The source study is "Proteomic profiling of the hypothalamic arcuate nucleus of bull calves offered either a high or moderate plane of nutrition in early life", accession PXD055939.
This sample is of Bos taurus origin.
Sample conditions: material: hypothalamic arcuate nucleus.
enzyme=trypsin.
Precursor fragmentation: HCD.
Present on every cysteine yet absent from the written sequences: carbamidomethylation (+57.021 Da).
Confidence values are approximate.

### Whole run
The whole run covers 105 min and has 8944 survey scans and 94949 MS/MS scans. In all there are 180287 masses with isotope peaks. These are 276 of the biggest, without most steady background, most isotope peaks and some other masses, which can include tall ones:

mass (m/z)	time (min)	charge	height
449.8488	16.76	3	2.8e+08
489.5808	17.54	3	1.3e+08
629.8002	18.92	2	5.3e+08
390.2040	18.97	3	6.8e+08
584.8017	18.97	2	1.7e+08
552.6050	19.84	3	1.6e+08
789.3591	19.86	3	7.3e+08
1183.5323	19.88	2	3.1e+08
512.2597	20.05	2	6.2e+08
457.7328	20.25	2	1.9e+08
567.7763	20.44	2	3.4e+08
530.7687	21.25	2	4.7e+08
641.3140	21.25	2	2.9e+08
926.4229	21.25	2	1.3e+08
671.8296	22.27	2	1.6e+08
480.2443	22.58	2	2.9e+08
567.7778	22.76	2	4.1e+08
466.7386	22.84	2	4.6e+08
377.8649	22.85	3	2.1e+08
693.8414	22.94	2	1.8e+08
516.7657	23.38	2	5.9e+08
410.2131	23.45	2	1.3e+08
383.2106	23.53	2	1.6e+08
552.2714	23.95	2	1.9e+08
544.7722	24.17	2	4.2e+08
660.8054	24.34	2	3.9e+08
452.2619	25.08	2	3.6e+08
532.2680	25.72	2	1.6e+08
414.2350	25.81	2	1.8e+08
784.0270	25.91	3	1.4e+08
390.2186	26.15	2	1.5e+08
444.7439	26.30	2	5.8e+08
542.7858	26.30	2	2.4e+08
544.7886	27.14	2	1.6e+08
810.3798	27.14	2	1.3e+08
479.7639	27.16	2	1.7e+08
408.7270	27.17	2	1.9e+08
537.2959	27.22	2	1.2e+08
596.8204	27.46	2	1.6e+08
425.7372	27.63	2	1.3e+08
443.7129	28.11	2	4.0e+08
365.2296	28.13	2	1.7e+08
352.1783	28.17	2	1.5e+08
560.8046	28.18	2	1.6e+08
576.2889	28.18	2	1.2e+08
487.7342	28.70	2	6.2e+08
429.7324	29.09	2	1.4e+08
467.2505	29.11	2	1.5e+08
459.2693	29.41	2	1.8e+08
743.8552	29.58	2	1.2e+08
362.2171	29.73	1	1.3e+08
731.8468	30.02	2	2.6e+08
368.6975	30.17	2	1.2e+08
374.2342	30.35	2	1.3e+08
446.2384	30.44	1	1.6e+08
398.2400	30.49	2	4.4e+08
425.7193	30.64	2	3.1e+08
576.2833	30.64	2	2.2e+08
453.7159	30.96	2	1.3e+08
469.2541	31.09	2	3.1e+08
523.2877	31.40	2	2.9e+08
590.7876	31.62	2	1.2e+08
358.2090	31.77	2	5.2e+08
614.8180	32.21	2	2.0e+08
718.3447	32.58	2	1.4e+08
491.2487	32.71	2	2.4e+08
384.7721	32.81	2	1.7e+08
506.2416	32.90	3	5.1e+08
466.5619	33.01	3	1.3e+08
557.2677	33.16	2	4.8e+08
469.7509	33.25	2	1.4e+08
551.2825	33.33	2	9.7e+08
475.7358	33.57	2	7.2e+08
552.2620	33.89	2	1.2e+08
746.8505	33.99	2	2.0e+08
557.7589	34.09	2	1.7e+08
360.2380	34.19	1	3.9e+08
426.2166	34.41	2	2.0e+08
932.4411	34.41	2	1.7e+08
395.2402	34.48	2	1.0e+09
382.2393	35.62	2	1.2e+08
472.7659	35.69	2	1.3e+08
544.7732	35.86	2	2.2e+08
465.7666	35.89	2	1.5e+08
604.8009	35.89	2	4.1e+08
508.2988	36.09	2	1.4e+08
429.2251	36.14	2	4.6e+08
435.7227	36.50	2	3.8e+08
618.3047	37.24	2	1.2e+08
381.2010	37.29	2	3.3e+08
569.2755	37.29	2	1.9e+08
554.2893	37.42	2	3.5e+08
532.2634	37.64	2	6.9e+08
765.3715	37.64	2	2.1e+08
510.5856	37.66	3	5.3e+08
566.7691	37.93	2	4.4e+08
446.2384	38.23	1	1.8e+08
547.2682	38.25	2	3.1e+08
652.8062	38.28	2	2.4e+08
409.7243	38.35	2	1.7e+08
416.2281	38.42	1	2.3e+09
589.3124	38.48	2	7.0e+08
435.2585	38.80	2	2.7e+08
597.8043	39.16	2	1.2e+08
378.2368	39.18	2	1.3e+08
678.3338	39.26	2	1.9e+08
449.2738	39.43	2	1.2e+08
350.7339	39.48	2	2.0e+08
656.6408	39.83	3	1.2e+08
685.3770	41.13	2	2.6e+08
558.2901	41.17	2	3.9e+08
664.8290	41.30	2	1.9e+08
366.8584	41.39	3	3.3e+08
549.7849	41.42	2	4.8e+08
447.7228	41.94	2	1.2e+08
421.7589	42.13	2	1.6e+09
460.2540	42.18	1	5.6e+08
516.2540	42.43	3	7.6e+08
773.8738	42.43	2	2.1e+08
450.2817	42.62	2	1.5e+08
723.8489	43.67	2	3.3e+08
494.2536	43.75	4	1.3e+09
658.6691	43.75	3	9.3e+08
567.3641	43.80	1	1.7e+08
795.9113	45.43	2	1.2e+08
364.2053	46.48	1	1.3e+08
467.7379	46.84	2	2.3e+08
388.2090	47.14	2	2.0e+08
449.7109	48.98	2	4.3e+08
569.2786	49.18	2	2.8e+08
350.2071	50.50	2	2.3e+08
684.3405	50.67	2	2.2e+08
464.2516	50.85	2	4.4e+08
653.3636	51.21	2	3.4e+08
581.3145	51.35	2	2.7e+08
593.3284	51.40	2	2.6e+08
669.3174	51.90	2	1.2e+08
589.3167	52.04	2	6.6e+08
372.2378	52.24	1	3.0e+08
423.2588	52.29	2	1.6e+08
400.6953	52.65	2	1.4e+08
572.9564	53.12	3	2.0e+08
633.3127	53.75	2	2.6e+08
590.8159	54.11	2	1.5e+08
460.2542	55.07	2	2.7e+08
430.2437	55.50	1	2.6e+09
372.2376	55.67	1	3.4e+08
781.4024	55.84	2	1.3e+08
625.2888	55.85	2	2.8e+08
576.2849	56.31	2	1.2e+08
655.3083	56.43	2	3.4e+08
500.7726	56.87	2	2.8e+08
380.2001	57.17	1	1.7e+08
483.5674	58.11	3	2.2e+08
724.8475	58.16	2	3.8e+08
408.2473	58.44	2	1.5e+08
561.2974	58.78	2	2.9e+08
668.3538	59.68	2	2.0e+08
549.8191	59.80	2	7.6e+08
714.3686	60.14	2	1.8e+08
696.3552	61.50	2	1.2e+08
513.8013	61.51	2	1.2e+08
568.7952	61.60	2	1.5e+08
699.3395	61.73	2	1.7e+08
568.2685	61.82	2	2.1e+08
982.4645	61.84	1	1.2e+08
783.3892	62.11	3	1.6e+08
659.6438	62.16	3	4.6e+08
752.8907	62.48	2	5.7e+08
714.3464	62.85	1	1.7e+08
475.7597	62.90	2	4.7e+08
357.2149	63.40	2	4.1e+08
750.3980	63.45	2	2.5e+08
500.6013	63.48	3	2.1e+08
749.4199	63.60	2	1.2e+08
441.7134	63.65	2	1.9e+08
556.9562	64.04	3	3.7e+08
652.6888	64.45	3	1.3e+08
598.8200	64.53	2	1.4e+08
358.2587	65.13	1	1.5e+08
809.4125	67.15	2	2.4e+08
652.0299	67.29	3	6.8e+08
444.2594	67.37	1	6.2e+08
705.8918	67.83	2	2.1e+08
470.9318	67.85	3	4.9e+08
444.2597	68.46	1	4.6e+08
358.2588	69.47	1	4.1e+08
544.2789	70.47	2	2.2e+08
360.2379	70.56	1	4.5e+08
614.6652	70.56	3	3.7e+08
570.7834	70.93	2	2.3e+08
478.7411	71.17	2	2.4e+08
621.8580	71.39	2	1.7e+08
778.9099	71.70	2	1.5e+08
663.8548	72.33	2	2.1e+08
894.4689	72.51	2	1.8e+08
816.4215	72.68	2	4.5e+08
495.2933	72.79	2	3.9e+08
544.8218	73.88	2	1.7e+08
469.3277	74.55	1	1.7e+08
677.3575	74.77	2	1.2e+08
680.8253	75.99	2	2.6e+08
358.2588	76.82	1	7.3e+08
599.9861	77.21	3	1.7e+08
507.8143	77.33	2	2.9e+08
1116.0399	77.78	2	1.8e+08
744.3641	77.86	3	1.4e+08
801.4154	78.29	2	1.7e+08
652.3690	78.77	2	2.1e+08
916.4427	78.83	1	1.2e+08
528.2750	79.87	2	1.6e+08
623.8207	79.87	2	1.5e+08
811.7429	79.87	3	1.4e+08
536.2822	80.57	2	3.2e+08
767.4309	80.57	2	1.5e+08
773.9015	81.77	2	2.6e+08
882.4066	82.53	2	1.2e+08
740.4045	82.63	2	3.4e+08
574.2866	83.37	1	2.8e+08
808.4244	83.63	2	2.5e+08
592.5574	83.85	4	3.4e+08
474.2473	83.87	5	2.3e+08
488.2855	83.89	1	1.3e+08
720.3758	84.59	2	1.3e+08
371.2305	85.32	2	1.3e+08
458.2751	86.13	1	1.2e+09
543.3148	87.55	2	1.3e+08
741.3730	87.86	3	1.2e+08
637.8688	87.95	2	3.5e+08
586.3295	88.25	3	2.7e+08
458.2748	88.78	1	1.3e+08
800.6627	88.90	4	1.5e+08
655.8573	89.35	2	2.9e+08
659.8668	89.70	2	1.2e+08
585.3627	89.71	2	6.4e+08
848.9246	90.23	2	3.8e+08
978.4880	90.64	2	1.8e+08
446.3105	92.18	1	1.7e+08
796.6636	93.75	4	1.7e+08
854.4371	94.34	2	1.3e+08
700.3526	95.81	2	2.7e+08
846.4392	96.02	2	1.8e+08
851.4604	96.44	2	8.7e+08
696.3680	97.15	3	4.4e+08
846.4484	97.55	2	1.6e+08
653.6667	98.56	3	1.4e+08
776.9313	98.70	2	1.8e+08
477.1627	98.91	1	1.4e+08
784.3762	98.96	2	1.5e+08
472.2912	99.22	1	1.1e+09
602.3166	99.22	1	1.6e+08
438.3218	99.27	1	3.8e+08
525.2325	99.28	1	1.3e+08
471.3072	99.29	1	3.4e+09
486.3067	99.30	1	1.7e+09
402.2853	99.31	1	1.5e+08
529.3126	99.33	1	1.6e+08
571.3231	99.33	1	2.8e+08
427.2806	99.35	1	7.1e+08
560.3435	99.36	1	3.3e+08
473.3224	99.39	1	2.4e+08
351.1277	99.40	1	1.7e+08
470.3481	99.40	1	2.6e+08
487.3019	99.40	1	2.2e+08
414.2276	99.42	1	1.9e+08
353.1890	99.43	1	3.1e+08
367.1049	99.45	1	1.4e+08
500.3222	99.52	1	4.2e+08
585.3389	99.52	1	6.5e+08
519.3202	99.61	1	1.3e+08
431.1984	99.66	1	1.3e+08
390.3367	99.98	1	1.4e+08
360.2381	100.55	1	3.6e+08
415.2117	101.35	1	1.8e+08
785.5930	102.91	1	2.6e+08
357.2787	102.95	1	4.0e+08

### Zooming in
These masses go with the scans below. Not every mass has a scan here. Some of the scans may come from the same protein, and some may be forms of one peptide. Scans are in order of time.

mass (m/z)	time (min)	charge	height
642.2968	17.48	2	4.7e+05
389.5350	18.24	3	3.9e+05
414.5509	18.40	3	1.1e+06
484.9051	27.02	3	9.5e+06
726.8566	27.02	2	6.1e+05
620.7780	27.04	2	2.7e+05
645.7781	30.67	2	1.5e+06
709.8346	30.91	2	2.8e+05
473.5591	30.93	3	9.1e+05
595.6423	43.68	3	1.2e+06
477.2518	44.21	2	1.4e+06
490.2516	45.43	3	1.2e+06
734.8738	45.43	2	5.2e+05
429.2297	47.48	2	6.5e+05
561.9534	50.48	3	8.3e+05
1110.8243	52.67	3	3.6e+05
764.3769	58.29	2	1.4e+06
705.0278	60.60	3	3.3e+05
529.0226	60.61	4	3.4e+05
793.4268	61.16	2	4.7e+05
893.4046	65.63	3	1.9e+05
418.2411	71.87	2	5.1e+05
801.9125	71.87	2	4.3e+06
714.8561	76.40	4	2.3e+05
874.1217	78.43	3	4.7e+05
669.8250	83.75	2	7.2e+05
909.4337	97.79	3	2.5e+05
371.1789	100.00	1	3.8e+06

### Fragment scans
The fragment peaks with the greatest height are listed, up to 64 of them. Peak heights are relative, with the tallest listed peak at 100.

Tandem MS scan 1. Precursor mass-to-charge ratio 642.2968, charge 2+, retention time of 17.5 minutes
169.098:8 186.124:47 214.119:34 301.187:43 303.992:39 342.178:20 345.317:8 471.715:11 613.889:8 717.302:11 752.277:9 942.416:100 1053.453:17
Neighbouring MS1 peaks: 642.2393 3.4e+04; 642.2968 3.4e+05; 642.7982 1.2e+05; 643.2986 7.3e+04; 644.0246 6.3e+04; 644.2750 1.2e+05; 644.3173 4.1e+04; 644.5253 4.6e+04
Peptide call: NVQPQGDEDPGK (prob. 0.90)
Identified fragments: y3 301.187, y7 717.302, y9 942.416, y9²⁺ 471.715, b2 214.119, b3 342.178, y10-NH3 1053.453, a2 186.124

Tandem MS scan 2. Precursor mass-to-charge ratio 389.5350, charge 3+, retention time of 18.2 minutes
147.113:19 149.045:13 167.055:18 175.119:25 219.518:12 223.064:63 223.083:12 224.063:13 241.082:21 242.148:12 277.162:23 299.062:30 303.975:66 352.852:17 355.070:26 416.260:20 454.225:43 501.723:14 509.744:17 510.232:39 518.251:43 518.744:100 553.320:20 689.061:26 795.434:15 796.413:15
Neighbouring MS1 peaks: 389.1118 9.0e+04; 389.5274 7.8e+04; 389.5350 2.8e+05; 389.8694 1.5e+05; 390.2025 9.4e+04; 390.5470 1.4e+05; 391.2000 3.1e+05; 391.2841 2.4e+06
Peptide call: LQEENHQLR (prob. 0.99)
Identified fragments: y1 175.119, y3 416.260, y4 553.320, y4²⁺ 277.162, y6 796.413, b2 242.148, y7-H2O²⁺ 454.225, y8-H2O²⁺ 518.251, y8-NH3²⁺ 518.744

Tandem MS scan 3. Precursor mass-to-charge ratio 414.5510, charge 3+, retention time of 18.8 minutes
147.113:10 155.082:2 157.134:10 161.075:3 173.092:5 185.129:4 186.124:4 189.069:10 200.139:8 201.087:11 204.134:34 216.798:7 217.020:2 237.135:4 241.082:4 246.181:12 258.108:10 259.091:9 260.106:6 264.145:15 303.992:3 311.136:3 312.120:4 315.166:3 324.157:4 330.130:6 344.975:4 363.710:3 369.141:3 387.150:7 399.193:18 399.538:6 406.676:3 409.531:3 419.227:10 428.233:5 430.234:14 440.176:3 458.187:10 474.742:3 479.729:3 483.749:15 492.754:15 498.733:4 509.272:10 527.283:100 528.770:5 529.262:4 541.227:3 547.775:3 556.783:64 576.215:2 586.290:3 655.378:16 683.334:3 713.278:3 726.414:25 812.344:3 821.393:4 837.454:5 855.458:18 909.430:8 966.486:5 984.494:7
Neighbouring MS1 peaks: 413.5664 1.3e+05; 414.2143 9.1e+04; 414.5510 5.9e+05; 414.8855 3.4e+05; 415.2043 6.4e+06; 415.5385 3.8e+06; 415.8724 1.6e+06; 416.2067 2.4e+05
Peptide call: ALVHHHDADVK (prob. 0.90)
Identified fragments: y1 147.113, y2 246.181, y7 821.393, y8²⁺ 479.729, y9²⁺ 529.262, b2 185.129, b9²⁺ 498.733, a2 157.134
Likely co-fragmented peptide: MGAEEAKPPEGK, 3+, precursor 415.20. Ions: b2 189.069, y2 204.134, b3 260.106, y5 527.283, y6 655.378, y7 726.414, y8 855.458, y9 984.494

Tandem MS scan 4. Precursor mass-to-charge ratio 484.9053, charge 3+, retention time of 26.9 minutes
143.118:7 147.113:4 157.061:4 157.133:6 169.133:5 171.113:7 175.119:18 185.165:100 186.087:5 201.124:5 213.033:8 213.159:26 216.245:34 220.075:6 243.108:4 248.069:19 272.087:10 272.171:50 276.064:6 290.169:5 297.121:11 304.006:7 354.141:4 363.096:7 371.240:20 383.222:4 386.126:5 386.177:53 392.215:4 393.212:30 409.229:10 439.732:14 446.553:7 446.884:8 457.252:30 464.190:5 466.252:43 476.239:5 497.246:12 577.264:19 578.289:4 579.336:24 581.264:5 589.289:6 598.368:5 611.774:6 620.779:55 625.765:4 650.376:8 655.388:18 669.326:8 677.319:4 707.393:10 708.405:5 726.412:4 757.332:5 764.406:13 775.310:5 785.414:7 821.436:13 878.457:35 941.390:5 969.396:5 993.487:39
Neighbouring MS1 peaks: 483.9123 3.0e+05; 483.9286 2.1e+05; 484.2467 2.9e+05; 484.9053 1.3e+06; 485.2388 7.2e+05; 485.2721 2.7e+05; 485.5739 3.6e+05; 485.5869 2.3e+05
Peptide call: VISCDGGGGALGHPR (prob. 0.99)
Identified fragments: y1 175.119, y2 272.171, y3 409.229, y4 466.252, y5 579.336, y5²⁺ 290.169, y6 650.376, y7 707.393, y9 821.436, y10 878.457, y10²⁺ 439.732, y11 993.487, y11²⁺ 497.246, y12²⁺ 577.264, y13²⁺ 620.779, y14²⁺ 677.319, b2 213.159, y13-H2O²⁺ 611.774, a2 185.165, LG-CO internal 143.118, LG internal 171.113, GGA internal 186.087, IS internal 201.124, SC-CO internal 220.075, GGGA internal 243.108, SC internal 248.069, CD internal 276.064, SCD internal 363.096

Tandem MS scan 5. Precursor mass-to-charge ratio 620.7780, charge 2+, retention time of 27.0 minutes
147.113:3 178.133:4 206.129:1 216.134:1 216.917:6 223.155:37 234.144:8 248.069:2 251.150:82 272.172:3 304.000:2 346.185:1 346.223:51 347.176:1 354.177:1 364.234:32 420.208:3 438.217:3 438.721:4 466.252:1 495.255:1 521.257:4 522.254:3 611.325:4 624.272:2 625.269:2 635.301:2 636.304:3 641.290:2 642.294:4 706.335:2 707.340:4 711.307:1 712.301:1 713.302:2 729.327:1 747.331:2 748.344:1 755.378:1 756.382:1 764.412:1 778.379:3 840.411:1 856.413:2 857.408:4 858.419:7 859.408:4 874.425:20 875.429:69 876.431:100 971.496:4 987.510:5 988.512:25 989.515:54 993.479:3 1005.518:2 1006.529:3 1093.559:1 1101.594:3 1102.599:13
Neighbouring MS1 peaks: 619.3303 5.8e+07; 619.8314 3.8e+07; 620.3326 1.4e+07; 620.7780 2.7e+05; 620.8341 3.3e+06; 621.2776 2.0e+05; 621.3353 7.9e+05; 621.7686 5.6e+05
Peptide call: no peptide assigned

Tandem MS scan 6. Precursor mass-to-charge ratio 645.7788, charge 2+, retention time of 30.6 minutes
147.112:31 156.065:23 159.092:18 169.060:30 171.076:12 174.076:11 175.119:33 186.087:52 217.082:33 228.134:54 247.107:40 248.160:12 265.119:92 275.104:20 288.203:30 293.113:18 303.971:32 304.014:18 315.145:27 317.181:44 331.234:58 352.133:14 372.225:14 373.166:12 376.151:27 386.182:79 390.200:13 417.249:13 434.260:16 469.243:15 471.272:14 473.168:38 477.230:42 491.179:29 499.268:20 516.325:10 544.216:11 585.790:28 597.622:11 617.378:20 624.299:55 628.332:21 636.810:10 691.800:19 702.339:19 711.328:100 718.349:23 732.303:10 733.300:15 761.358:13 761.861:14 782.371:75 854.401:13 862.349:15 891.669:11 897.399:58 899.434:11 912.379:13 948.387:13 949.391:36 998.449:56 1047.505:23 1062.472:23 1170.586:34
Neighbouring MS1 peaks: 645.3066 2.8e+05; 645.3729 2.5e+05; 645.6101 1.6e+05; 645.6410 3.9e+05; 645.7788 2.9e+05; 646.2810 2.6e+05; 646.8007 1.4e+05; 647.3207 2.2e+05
Peptide call: EYTDASFSNQ[+0.9840]K (prob. 0.85) / EYTDASFSN[+0.9840]QK (prob. 0.15)
Same sequence; the site is what is uncertain.
Identified fragments, assuming the first: y1 147.112, y3 390.200, y4 477.230, y5 624.299, y6 711.328, y7 782.371, y8 897.399, y9 998.449, b2 293.113, y3-NH3 373.166, b2-H2O 275.104, b3-H2O 376.151, b4-H2O 491.179, a2 265.119

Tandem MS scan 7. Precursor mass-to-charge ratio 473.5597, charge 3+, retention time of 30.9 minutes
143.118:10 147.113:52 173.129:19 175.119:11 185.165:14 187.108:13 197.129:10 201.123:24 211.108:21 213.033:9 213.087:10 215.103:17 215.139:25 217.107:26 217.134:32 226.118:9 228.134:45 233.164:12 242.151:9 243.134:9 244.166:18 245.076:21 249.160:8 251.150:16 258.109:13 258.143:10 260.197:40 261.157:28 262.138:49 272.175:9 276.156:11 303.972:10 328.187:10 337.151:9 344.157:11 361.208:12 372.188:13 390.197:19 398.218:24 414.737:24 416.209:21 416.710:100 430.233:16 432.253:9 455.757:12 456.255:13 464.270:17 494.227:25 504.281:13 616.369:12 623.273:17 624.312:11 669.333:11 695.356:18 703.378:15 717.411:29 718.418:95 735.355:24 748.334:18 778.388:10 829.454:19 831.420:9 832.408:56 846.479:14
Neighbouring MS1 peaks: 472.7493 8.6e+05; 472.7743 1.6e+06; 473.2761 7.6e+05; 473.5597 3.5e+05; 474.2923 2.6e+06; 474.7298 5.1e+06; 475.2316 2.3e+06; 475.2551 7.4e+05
Peptide call: FLHPEATEAM[+15.9949]EK (prob. 0.99)
Identified fragments: y1 147.113, y2 276.156, y4 494.227, y5 623.273, b2 261.157, b3 398.218, b5 624.312, b6 695.356, y2-H2O 258.143, y4-CH4SO 430.233, b7-H2O 778.388, a2 233.164

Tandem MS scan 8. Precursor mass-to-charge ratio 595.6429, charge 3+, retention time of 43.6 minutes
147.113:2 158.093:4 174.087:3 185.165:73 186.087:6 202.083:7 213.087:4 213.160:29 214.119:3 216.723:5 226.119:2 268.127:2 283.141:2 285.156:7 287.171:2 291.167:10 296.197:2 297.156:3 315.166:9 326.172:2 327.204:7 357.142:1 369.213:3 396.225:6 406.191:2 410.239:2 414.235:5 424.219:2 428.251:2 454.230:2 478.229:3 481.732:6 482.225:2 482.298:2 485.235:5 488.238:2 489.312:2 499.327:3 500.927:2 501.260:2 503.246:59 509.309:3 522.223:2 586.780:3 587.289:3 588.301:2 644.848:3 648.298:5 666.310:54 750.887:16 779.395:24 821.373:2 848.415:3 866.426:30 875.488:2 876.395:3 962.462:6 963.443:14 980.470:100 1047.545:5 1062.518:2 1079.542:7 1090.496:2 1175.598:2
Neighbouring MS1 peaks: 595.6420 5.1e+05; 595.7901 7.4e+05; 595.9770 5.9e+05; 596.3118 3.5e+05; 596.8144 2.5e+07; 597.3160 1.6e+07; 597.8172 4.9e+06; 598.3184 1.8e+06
Peptide call: NAVPDIQGDSEAVSVRK (prob. 0.90)
Identified fragments: y1 147.113, y4 489.312, y8 875.488, y10 1047.545, y11 1175.598, y11²⁺ 588.301, y12²⁺ 644.848, y14²⁺ 750.887, y14³⁺ 500.927, b2 186.087, b3 285.156, b3-NH3 268.127, a2 158.093, y14³⁺ isotope 501.260
Likely co-fragmented peptide: QIQDAIDMEK, 2+, precursor 595.79. Ions: b4 485.235, y4 522.223, y7 821.373, y9 1062.518

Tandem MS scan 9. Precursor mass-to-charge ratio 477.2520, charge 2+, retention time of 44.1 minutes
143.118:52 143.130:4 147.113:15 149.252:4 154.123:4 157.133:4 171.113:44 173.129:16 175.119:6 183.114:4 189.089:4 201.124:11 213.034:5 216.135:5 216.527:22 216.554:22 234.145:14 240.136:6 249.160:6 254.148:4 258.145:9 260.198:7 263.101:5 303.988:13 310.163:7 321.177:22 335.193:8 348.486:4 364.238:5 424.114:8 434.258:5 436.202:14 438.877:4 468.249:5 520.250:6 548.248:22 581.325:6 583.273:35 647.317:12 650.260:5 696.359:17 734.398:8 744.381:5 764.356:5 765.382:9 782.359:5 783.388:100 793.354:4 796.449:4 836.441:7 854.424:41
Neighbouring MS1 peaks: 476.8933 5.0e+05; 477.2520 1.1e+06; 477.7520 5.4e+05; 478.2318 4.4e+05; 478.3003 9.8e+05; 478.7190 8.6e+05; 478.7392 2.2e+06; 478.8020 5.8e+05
Peptide call: VASLFDSSK (prob. 0.99)
Identified fragments: y1 147.113, y2 234.145, y3 321.177, y4 436.202, y5 583.273, y6 696.359, y7 783.388, y8 854.424, b2 171.113, b3 258.145, y2-H2O 216.135, y7-H2O 765.382, b3-H2O 240.136, a2 143.118, p-H2O²⁺ 468.249, SL-CO internal 173.129, SL-H2O internal 183.114, SL internal 201.124, FD internal 263.101

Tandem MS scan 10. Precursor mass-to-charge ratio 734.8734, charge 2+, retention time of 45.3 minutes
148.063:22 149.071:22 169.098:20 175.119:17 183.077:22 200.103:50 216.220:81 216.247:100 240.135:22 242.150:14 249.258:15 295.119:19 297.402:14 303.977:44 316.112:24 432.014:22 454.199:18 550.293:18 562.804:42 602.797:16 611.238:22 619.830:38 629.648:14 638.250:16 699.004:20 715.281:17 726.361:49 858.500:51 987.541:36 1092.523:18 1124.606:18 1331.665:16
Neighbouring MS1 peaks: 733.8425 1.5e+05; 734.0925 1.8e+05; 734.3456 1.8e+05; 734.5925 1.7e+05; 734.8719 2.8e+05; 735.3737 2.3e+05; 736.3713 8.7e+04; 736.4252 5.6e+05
Peptide call: TENHEESIQILR (prob. 0.90)
Identified fragments: y1 175.119, y7 858.500, y8 987.541, y9 1124.606, y9²⁺ 562.804, y10²⁺ 619.830, b5 611.238, p-NH3²⁺ 726.361

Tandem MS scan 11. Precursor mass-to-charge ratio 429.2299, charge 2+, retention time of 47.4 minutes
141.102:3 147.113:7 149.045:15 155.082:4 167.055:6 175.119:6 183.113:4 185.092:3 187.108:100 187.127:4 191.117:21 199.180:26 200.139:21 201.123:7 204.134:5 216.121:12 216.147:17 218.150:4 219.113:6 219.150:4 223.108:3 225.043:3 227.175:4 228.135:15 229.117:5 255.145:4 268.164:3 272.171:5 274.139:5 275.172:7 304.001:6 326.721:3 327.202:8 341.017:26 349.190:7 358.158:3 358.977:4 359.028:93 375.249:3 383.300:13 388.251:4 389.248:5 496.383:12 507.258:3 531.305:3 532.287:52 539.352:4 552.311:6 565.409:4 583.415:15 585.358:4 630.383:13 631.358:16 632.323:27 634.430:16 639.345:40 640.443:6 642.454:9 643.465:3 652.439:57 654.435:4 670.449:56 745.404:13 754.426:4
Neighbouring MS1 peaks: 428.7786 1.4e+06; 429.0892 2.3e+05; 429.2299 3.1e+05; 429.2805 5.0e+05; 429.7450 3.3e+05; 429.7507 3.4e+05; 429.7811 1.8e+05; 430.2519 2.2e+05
Peptide call: AFSYLTR (prob. 0.90)
Identified fragments: y1 175.119, y3 389.248, y4 552.311, y5 639.345, b2 219.113, a2 191.117

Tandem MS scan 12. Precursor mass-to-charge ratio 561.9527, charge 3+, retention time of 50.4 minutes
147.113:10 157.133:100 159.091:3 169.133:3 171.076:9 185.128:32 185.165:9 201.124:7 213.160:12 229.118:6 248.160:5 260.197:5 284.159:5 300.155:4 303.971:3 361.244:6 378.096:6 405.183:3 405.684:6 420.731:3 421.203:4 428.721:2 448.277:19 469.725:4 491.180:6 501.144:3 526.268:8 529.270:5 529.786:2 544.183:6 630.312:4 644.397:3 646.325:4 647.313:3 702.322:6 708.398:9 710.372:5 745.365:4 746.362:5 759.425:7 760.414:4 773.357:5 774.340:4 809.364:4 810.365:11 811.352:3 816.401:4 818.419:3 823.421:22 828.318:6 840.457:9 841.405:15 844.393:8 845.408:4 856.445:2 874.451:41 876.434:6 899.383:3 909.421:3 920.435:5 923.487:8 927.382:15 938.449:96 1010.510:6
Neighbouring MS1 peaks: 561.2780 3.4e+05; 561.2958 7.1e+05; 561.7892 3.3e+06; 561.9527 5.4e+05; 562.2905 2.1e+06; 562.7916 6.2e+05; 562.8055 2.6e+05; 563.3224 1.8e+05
Peptide call: RGDFPEAAPLTPEQR (prob. 0.90)
Identified fragments: y4 529.270, y5 630.312, y7 840.457, y7²⁺ 420.731, b6 702.322, b7 773.357, b8 844.393, y7-NH3 823.421, b14-H2O²⁺ 746.362, a7 745.365, a8 816.401
Likely co-fragmented peptide: ALDDM[+15.9949]ISTLK, 2+, precursor 561.79. Ions: y1 147.113, b2 185.128, y2 260.197, b3 300.155, y3 361.244, y4 448.277, y6 708.398, y8 938.449

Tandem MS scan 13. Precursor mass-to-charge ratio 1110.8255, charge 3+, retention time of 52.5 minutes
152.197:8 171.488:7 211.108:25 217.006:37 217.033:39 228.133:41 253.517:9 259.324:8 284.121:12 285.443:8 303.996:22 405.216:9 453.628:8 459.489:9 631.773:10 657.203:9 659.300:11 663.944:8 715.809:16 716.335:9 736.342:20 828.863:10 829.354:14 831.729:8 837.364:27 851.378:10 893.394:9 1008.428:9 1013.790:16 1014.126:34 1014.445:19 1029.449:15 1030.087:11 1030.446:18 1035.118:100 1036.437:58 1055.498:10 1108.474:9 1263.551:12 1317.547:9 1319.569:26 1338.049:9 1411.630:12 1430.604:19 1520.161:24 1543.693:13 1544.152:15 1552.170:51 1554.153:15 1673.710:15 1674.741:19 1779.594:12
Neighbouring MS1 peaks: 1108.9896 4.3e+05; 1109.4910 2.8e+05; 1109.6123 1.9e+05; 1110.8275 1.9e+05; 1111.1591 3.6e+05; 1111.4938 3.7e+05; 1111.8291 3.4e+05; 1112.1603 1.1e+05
Peptide call: VQPGEQCM[+15.9949]YILHANPEQGPGQEDSNCVTR (prob. 0.90)
Identified fragments: y6 736.342, y7 851.378, y9 1108.474, y11²⁺ 631.773, y12 1319.569, y15 1673.710, y15²⁺ 837.364, y27²⁺ 1552.170, y27³⁺ 1035.118, b2 228.133, b13 1543.693, y13-NH3 1430.604, y13-NH3²⁺ 715.809, y15-NH3²⁺ 828.863, y23-NH3²⁺ 1338.049, y27-CH4SO²⁺ 1520.161, b2-NH3 211.108

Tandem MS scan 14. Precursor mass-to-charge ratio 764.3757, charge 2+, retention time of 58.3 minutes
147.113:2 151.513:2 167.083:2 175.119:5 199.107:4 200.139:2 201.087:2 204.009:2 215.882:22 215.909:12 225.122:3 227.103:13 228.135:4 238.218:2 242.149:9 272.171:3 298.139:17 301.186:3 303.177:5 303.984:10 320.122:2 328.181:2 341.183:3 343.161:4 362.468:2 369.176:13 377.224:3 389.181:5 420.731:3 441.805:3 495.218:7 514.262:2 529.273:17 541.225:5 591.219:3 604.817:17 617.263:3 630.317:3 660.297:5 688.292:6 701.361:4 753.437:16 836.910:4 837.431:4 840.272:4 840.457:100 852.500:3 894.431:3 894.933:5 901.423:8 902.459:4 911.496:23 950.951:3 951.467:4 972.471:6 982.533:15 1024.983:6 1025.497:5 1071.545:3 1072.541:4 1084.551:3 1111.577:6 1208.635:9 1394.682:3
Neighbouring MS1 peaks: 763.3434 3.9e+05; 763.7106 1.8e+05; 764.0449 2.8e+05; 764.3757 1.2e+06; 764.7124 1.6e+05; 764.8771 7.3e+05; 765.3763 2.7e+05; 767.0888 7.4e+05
Against scan 12, the neutral mass is about 156.10 Da lighter. The peaks in common include that scan's y4, y5, y7 and y7²⁺. Moved by the same mass: that scan's b7 to 617.263 (b6 here), b8 to 688.292 (b7 here).
Peptide call: GDFPEAAPLTPEQR (prob. 0.99)
Identified fragments: y1 175.119, y2 303.177, y4 529.273, y5 630.317, y7 840.457, y7²⁺ 420.731, y8 911.496, y9 982.533, y10 1111.577, y11 1208.635, y11²⁺ 604.817, b3 320.122, b6 617.263, b7 688.292, a7 660.297, TP internal 199.107, EA internal 201.087, PE internal 227.103, PEA internal 298.139, PEAA internal 369.176

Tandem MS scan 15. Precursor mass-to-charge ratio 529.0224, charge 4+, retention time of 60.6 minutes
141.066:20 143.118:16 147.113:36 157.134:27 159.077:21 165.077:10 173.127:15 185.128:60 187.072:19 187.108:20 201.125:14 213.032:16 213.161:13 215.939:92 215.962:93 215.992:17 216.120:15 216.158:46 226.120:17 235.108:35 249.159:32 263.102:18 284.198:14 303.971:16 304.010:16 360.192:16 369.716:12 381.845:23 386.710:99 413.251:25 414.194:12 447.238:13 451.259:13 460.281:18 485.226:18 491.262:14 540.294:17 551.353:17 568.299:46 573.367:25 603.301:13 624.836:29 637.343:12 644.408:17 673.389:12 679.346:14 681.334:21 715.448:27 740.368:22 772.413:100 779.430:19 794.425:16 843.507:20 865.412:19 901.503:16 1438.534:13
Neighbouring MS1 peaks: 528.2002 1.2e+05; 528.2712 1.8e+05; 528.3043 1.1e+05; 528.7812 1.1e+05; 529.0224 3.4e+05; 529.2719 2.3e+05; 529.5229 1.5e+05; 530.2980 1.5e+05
Peptide call: GEEEHLGILGPQLHANVGDK (prob. 0.90)
Identified fragments: y1 147.113, y6 603.301, y7 740.368, y9²⁺ 491.262, y10³⁺ 360.192, y11²⁺ 568.299, y12²⁺ 624.836, b2 187.072, b8 865.412, a2 159.077

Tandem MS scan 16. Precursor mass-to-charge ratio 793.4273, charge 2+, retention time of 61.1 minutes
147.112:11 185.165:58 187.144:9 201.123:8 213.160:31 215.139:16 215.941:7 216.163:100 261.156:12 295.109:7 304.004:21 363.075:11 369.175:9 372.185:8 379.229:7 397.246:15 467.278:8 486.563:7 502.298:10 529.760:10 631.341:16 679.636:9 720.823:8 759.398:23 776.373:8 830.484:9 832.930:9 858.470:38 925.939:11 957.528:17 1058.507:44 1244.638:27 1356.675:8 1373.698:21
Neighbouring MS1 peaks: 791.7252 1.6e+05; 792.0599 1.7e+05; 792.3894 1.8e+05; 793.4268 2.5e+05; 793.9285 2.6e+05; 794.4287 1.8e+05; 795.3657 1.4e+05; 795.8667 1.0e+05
Peptide call: VIEGTEVVQEIQNK (prob. 0.99)
Identified fragments: y1 147.112, y2 261.156, y4 502.298, y5 631.341, y6 759.398, y7 858.470, y8 957.528, y11 1244.638, y12 1373.698, b2 213.160, y3-NH3 372.185, y12-NH3 1356.675, a2 185.165

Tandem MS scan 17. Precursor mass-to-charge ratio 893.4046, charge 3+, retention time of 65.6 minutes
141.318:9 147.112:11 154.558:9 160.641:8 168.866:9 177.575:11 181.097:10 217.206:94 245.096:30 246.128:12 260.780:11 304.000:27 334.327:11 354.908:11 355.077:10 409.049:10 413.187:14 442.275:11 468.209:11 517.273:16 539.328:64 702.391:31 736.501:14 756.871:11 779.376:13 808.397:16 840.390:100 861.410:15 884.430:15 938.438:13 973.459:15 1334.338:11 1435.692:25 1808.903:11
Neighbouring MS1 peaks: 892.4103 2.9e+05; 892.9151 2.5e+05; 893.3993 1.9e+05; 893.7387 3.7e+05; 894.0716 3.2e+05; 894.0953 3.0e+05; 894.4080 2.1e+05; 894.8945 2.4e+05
Peptide call: none found

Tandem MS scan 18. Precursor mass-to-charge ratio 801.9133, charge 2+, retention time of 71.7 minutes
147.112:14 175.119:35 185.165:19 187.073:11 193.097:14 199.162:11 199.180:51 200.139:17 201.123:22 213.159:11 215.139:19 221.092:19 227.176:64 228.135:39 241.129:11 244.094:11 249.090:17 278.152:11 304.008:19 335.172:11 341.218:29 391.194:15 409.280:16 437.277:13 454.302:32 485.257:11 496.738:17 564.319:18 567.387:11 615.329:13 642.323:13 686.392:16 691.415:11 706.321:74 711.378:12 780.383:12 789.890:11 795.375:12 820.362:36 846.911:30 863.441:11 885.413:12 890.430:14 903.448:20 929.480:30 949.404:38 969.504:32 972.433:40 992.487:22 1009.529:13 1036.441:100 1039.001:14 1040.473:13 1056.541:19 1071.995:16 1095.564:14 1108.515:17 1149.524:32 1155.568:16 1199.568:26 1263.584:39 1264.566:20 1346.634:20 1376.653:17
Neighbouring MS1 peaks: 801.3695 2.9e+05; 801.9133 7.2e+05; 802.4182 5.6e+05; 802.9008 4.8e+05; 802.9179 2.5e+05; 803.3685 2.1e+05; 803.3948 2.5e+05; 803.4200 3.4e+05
Peptide call: LLLNLSENPAM[+15.9949]TDR (prob. 0.99)
Identified fragments: y1 175.119, y3 391.194, y6 706.321, y7 820.362, y8 949.404, y9 1036.441, y10 1149.524, y12 1376.653, b2 227.176, b4 454.302, b5 567.387, y6-CH4SO 642.323, y8-CH4SO 885.413, y9-CH4SO 972.433, y11-CH4SO 1199.568, b4-NH3 437.277, a2 199.180, LLN internal 341.218

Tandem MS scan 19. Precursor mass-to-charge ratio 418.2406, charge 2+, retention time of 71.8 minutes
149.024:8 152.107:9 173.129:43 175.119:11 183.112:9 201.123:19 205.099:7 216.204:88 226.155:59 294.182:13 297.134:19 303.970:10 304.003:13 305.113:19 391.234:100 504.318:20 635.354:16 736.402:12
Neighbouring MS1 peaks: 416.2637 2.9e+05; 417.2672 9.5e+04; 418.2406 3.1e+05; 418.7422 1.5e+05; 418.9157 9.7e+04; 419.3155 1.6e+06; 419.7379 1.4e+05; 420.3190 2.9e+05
Peptide call: VTMIPKF (prob. 0.99)
Identified fragments: y2 294.182, y3 391.234, y4 504.318, y5 635.354, y6 736.402, b2 201.123, b2-H2O 183.112, a2 173.129, PK internal 226.155

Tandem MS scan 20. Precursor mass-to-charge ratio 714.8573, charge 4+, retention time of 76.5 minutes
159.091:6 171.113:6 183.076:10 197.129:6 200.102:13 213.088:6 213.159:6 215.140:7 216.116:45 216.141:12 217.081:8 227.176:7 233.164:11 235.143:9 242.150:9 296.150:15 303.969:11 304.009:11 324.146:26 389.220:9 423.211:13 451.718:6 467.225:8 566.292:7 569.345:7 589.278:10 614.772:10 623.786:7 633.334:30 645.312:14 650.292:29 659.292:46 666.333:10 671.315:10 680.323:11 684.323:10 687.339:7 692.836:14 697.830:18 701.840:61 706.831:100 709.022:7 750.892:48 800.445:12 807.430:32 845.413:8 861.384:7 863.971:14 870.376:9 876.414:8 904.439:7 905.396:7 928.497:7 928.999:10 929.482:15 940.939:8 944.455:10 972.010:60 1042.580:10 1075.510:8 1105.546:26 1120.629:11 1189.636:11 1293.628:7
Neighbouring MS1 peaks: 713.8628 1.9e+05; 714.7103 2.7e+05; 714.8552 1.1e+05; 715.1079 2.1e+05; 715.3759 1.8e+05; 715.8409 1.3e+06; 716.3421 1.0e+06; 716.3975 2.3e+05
Peptide call: EHTVVGPALAAYRPEDTFGPDPTM[+15.9949]IR (prob. 0.90)
Identified fragments: y5 633.334, y7 845.413, y7²⁺ 423.211, y8²⁺ 451.718, y12²⁺ 697.830, b4 467.225, b5 566.292, b17²⁺ 904.439

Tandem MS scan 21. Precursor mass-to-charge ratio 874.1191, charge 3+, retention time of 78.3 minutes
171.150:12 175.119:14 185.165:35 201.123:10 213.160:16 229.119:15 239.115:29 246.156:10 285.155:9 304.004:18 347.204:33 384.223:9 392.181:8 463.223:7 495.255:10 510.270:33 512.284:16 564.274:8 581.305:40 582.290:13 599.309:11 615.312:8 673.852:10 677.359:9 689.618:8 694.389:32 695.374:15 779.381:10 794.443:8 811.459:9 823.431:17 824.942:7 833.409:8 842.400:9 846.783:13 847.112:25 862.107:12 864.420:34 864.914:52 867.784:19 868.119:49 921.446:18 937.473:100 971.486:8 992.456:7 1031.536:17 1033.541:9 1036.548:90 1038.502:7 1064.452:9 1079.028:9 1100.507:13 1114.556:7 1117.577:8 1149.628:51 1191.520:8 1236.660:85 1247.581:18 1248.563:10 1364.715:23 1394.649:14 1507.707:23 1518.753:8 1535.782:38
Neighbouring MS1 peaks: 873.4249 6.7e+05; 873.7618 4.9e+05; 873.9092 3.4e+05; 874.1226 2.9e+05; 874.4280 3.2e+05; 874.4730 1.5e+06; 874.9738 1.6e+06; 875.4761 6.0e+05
Peptide call: unknown
A peptide near this m/z would explain some peaks: VIGNQSLVNELAYTAR, 2+, precursor 874.47. Ions: y1 175.119, b2 213.160, y2 246.156, y3 347.204, b4 384.223, y4 510.270, b5 512.284, y5 581.305, y6 694.389, y7 823.431, y8 937.473, y9 1036.548, y10 1149.628, y11 1236.660, y12 1364.715, y14 1535.782

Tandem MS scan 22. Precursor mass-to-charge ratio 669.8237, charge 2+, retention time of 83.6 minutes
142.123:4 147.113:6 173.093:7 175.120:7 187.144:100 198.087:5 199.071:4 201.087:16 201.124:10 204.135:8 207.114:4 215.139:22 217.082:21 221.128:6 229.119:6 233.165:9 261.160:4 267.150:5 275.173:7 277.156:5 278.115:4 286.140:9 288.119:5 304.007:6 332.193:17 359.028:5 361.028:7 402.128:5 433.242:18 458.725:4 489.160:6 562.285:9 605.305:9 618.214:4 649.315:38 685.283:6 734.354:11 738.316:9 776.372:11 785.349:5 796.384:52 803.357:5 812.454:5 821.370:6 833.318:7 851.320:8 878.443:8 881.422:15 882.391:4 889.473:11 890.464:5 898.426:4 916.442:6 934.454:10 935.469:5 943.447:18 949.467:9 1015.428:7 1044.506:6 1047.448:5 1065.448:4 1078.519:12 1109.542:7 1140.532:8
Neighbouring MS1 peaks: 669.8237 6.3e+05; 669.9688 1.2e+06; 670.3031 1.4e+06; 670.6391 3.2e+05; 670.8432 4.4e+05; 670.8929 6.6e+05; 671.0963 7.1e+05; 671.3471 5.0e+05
Peptide call: no reliable match

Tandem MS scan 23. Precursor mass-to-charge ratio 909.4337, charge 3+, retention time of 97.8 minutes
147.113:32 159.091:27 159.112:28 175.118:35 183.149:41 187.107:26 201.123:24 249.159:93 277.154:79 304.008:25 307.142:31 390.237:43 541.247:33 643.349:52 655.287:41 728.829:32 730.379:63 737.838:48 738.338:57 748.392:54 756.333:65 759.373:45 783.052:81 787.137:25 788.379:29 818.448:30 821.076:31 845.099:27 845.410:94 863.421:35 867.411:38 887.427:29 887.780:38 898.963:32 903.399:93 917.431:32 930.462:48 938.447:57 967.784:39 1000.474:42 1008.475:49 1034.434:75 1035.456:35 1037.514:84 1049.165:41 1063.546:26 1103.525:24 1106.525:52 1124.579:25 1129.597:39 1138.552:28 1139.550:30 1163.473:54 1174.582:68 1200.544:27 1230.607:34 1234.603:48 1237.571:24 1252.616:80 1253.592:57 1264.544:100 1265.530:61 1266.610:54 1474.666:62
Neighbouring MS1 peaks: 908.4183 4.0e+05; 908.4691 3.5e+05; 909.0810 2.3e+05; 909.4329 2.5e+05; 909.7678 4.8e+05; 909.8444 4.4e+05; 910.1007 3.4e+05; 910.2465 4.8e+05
Peptide call: ISAEDTHLAVSQPLTEMFTNSFCK (prob. 0.99)
Identified fragments: y1 147.113, y2 307.142, y4 541.247, y5 655.287, y6 756.333, y7 903.399, y8 1034.434, y9 1163.473, y10 1264.544, y12 1474.666, y12²⁺ 737.838, b2 201.123, b8 867.411, b9 938.447, b10 1037.514, b12 1252.616, y12-H2O²⁺ 728.829, b12-H2O 1234.603, y12²⁺ isotope 738.338

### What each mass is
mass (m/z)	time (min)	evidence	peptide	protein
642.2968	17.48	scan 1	NVQPQGDEDPGK	TBC1D9B
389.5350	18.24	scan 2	LQEENHQLR	RUFY2
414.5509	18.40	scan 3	ALVHHHDADVK	ARMC10
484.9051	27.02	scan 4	VISCDGGGGALGHPR	NDUFS6
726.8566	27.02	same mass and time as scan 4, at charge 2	VISCDGGGGALGHPR	NDUFS6
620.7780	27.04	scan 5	not assigned	-
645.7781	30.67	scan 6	EYTDASFSNQ[+0.9840]K (site uncertain)	ferroxidase (A0A3Q1NJB1)
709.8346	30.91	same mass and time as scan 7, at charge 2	FLHPEATEAM[+15.9949]EK	UBL4A
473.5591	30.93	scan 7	FLHPEATEAM[+15.9949]EK	UBL4A
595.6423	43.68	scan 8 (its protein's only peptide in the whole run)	NAVPDIQGDSEAVSVRK	PKIG (rests on one peptide)
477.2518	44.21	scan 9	VASLFDSSK	EPM2AIP1
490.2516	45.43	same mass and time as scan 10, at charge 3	TENHEESIQILR	C9
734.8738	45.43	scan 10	TENHEESIQILR	C9
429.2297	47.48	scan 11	AFSYLTR	EPM2AIP1
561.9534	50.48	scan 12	RGDFPEAAPLTPEQR	EPM2AIP1
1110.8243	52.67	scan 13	VQPGEQCM[+15.9949]YILHANPEQGPGQEDSNCVTR	ferroxidase (A0A3Q1NJB1)
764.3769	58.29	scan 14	GDFPEAAPLTPEQR	EPM2AIP1
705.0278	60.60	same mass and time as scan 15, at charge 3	GEEEHLGILGPQLHANVGDK	ferroxidase (A0A3Q1NJB1)
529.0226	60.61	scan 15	GEEEHLGILGPQLHANVGDK	ferroxidase (A0A3Q1NJB1)
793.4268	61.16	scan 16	VIEGTEVVQEIQNK	PIK3R4
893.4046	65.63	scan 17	not assigned	-
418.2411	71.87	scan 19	VTMIPKF	ARMC10
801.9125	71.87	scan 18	LLLNLSENPAM[+15.9949]TDR	ARMC10
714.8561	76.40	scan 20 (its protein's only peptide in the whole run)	EHTVVGPALAAYRPEDTFGPDPTM[+15.9949]IR	CCN2 (rests on one peptide)
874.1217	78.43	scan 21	not assigned	-
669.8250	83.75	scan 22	not assigned	-
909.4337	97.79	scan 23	ISAEDTHLAVSQPLTEMFTNSFCK	SGTB
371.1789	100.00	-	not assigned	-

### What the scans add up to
- Scans 3, 18 and 19: 3 peptides of Armadillo repeat containing 10 (ARMC10, A0ABI0NM64). These scans cover residues 206-219, 288-298 and 301-307 of its 307 residues.
- Scans 6, 13 and 15: 3 peptides of ferroxidase (CP, A0A3Q1NJB1). These scans cover residues 149-177, 426-436 and 795-814 of its 1060 residues.
- Scans 9, 11, 12 and 14: 4 peptides of EPM2A interacting protein 1 (EPM2AIP1, A0AAA9T2N9). These scans cover residues 83-97, 548-556 and 561-567 of its 608 residues.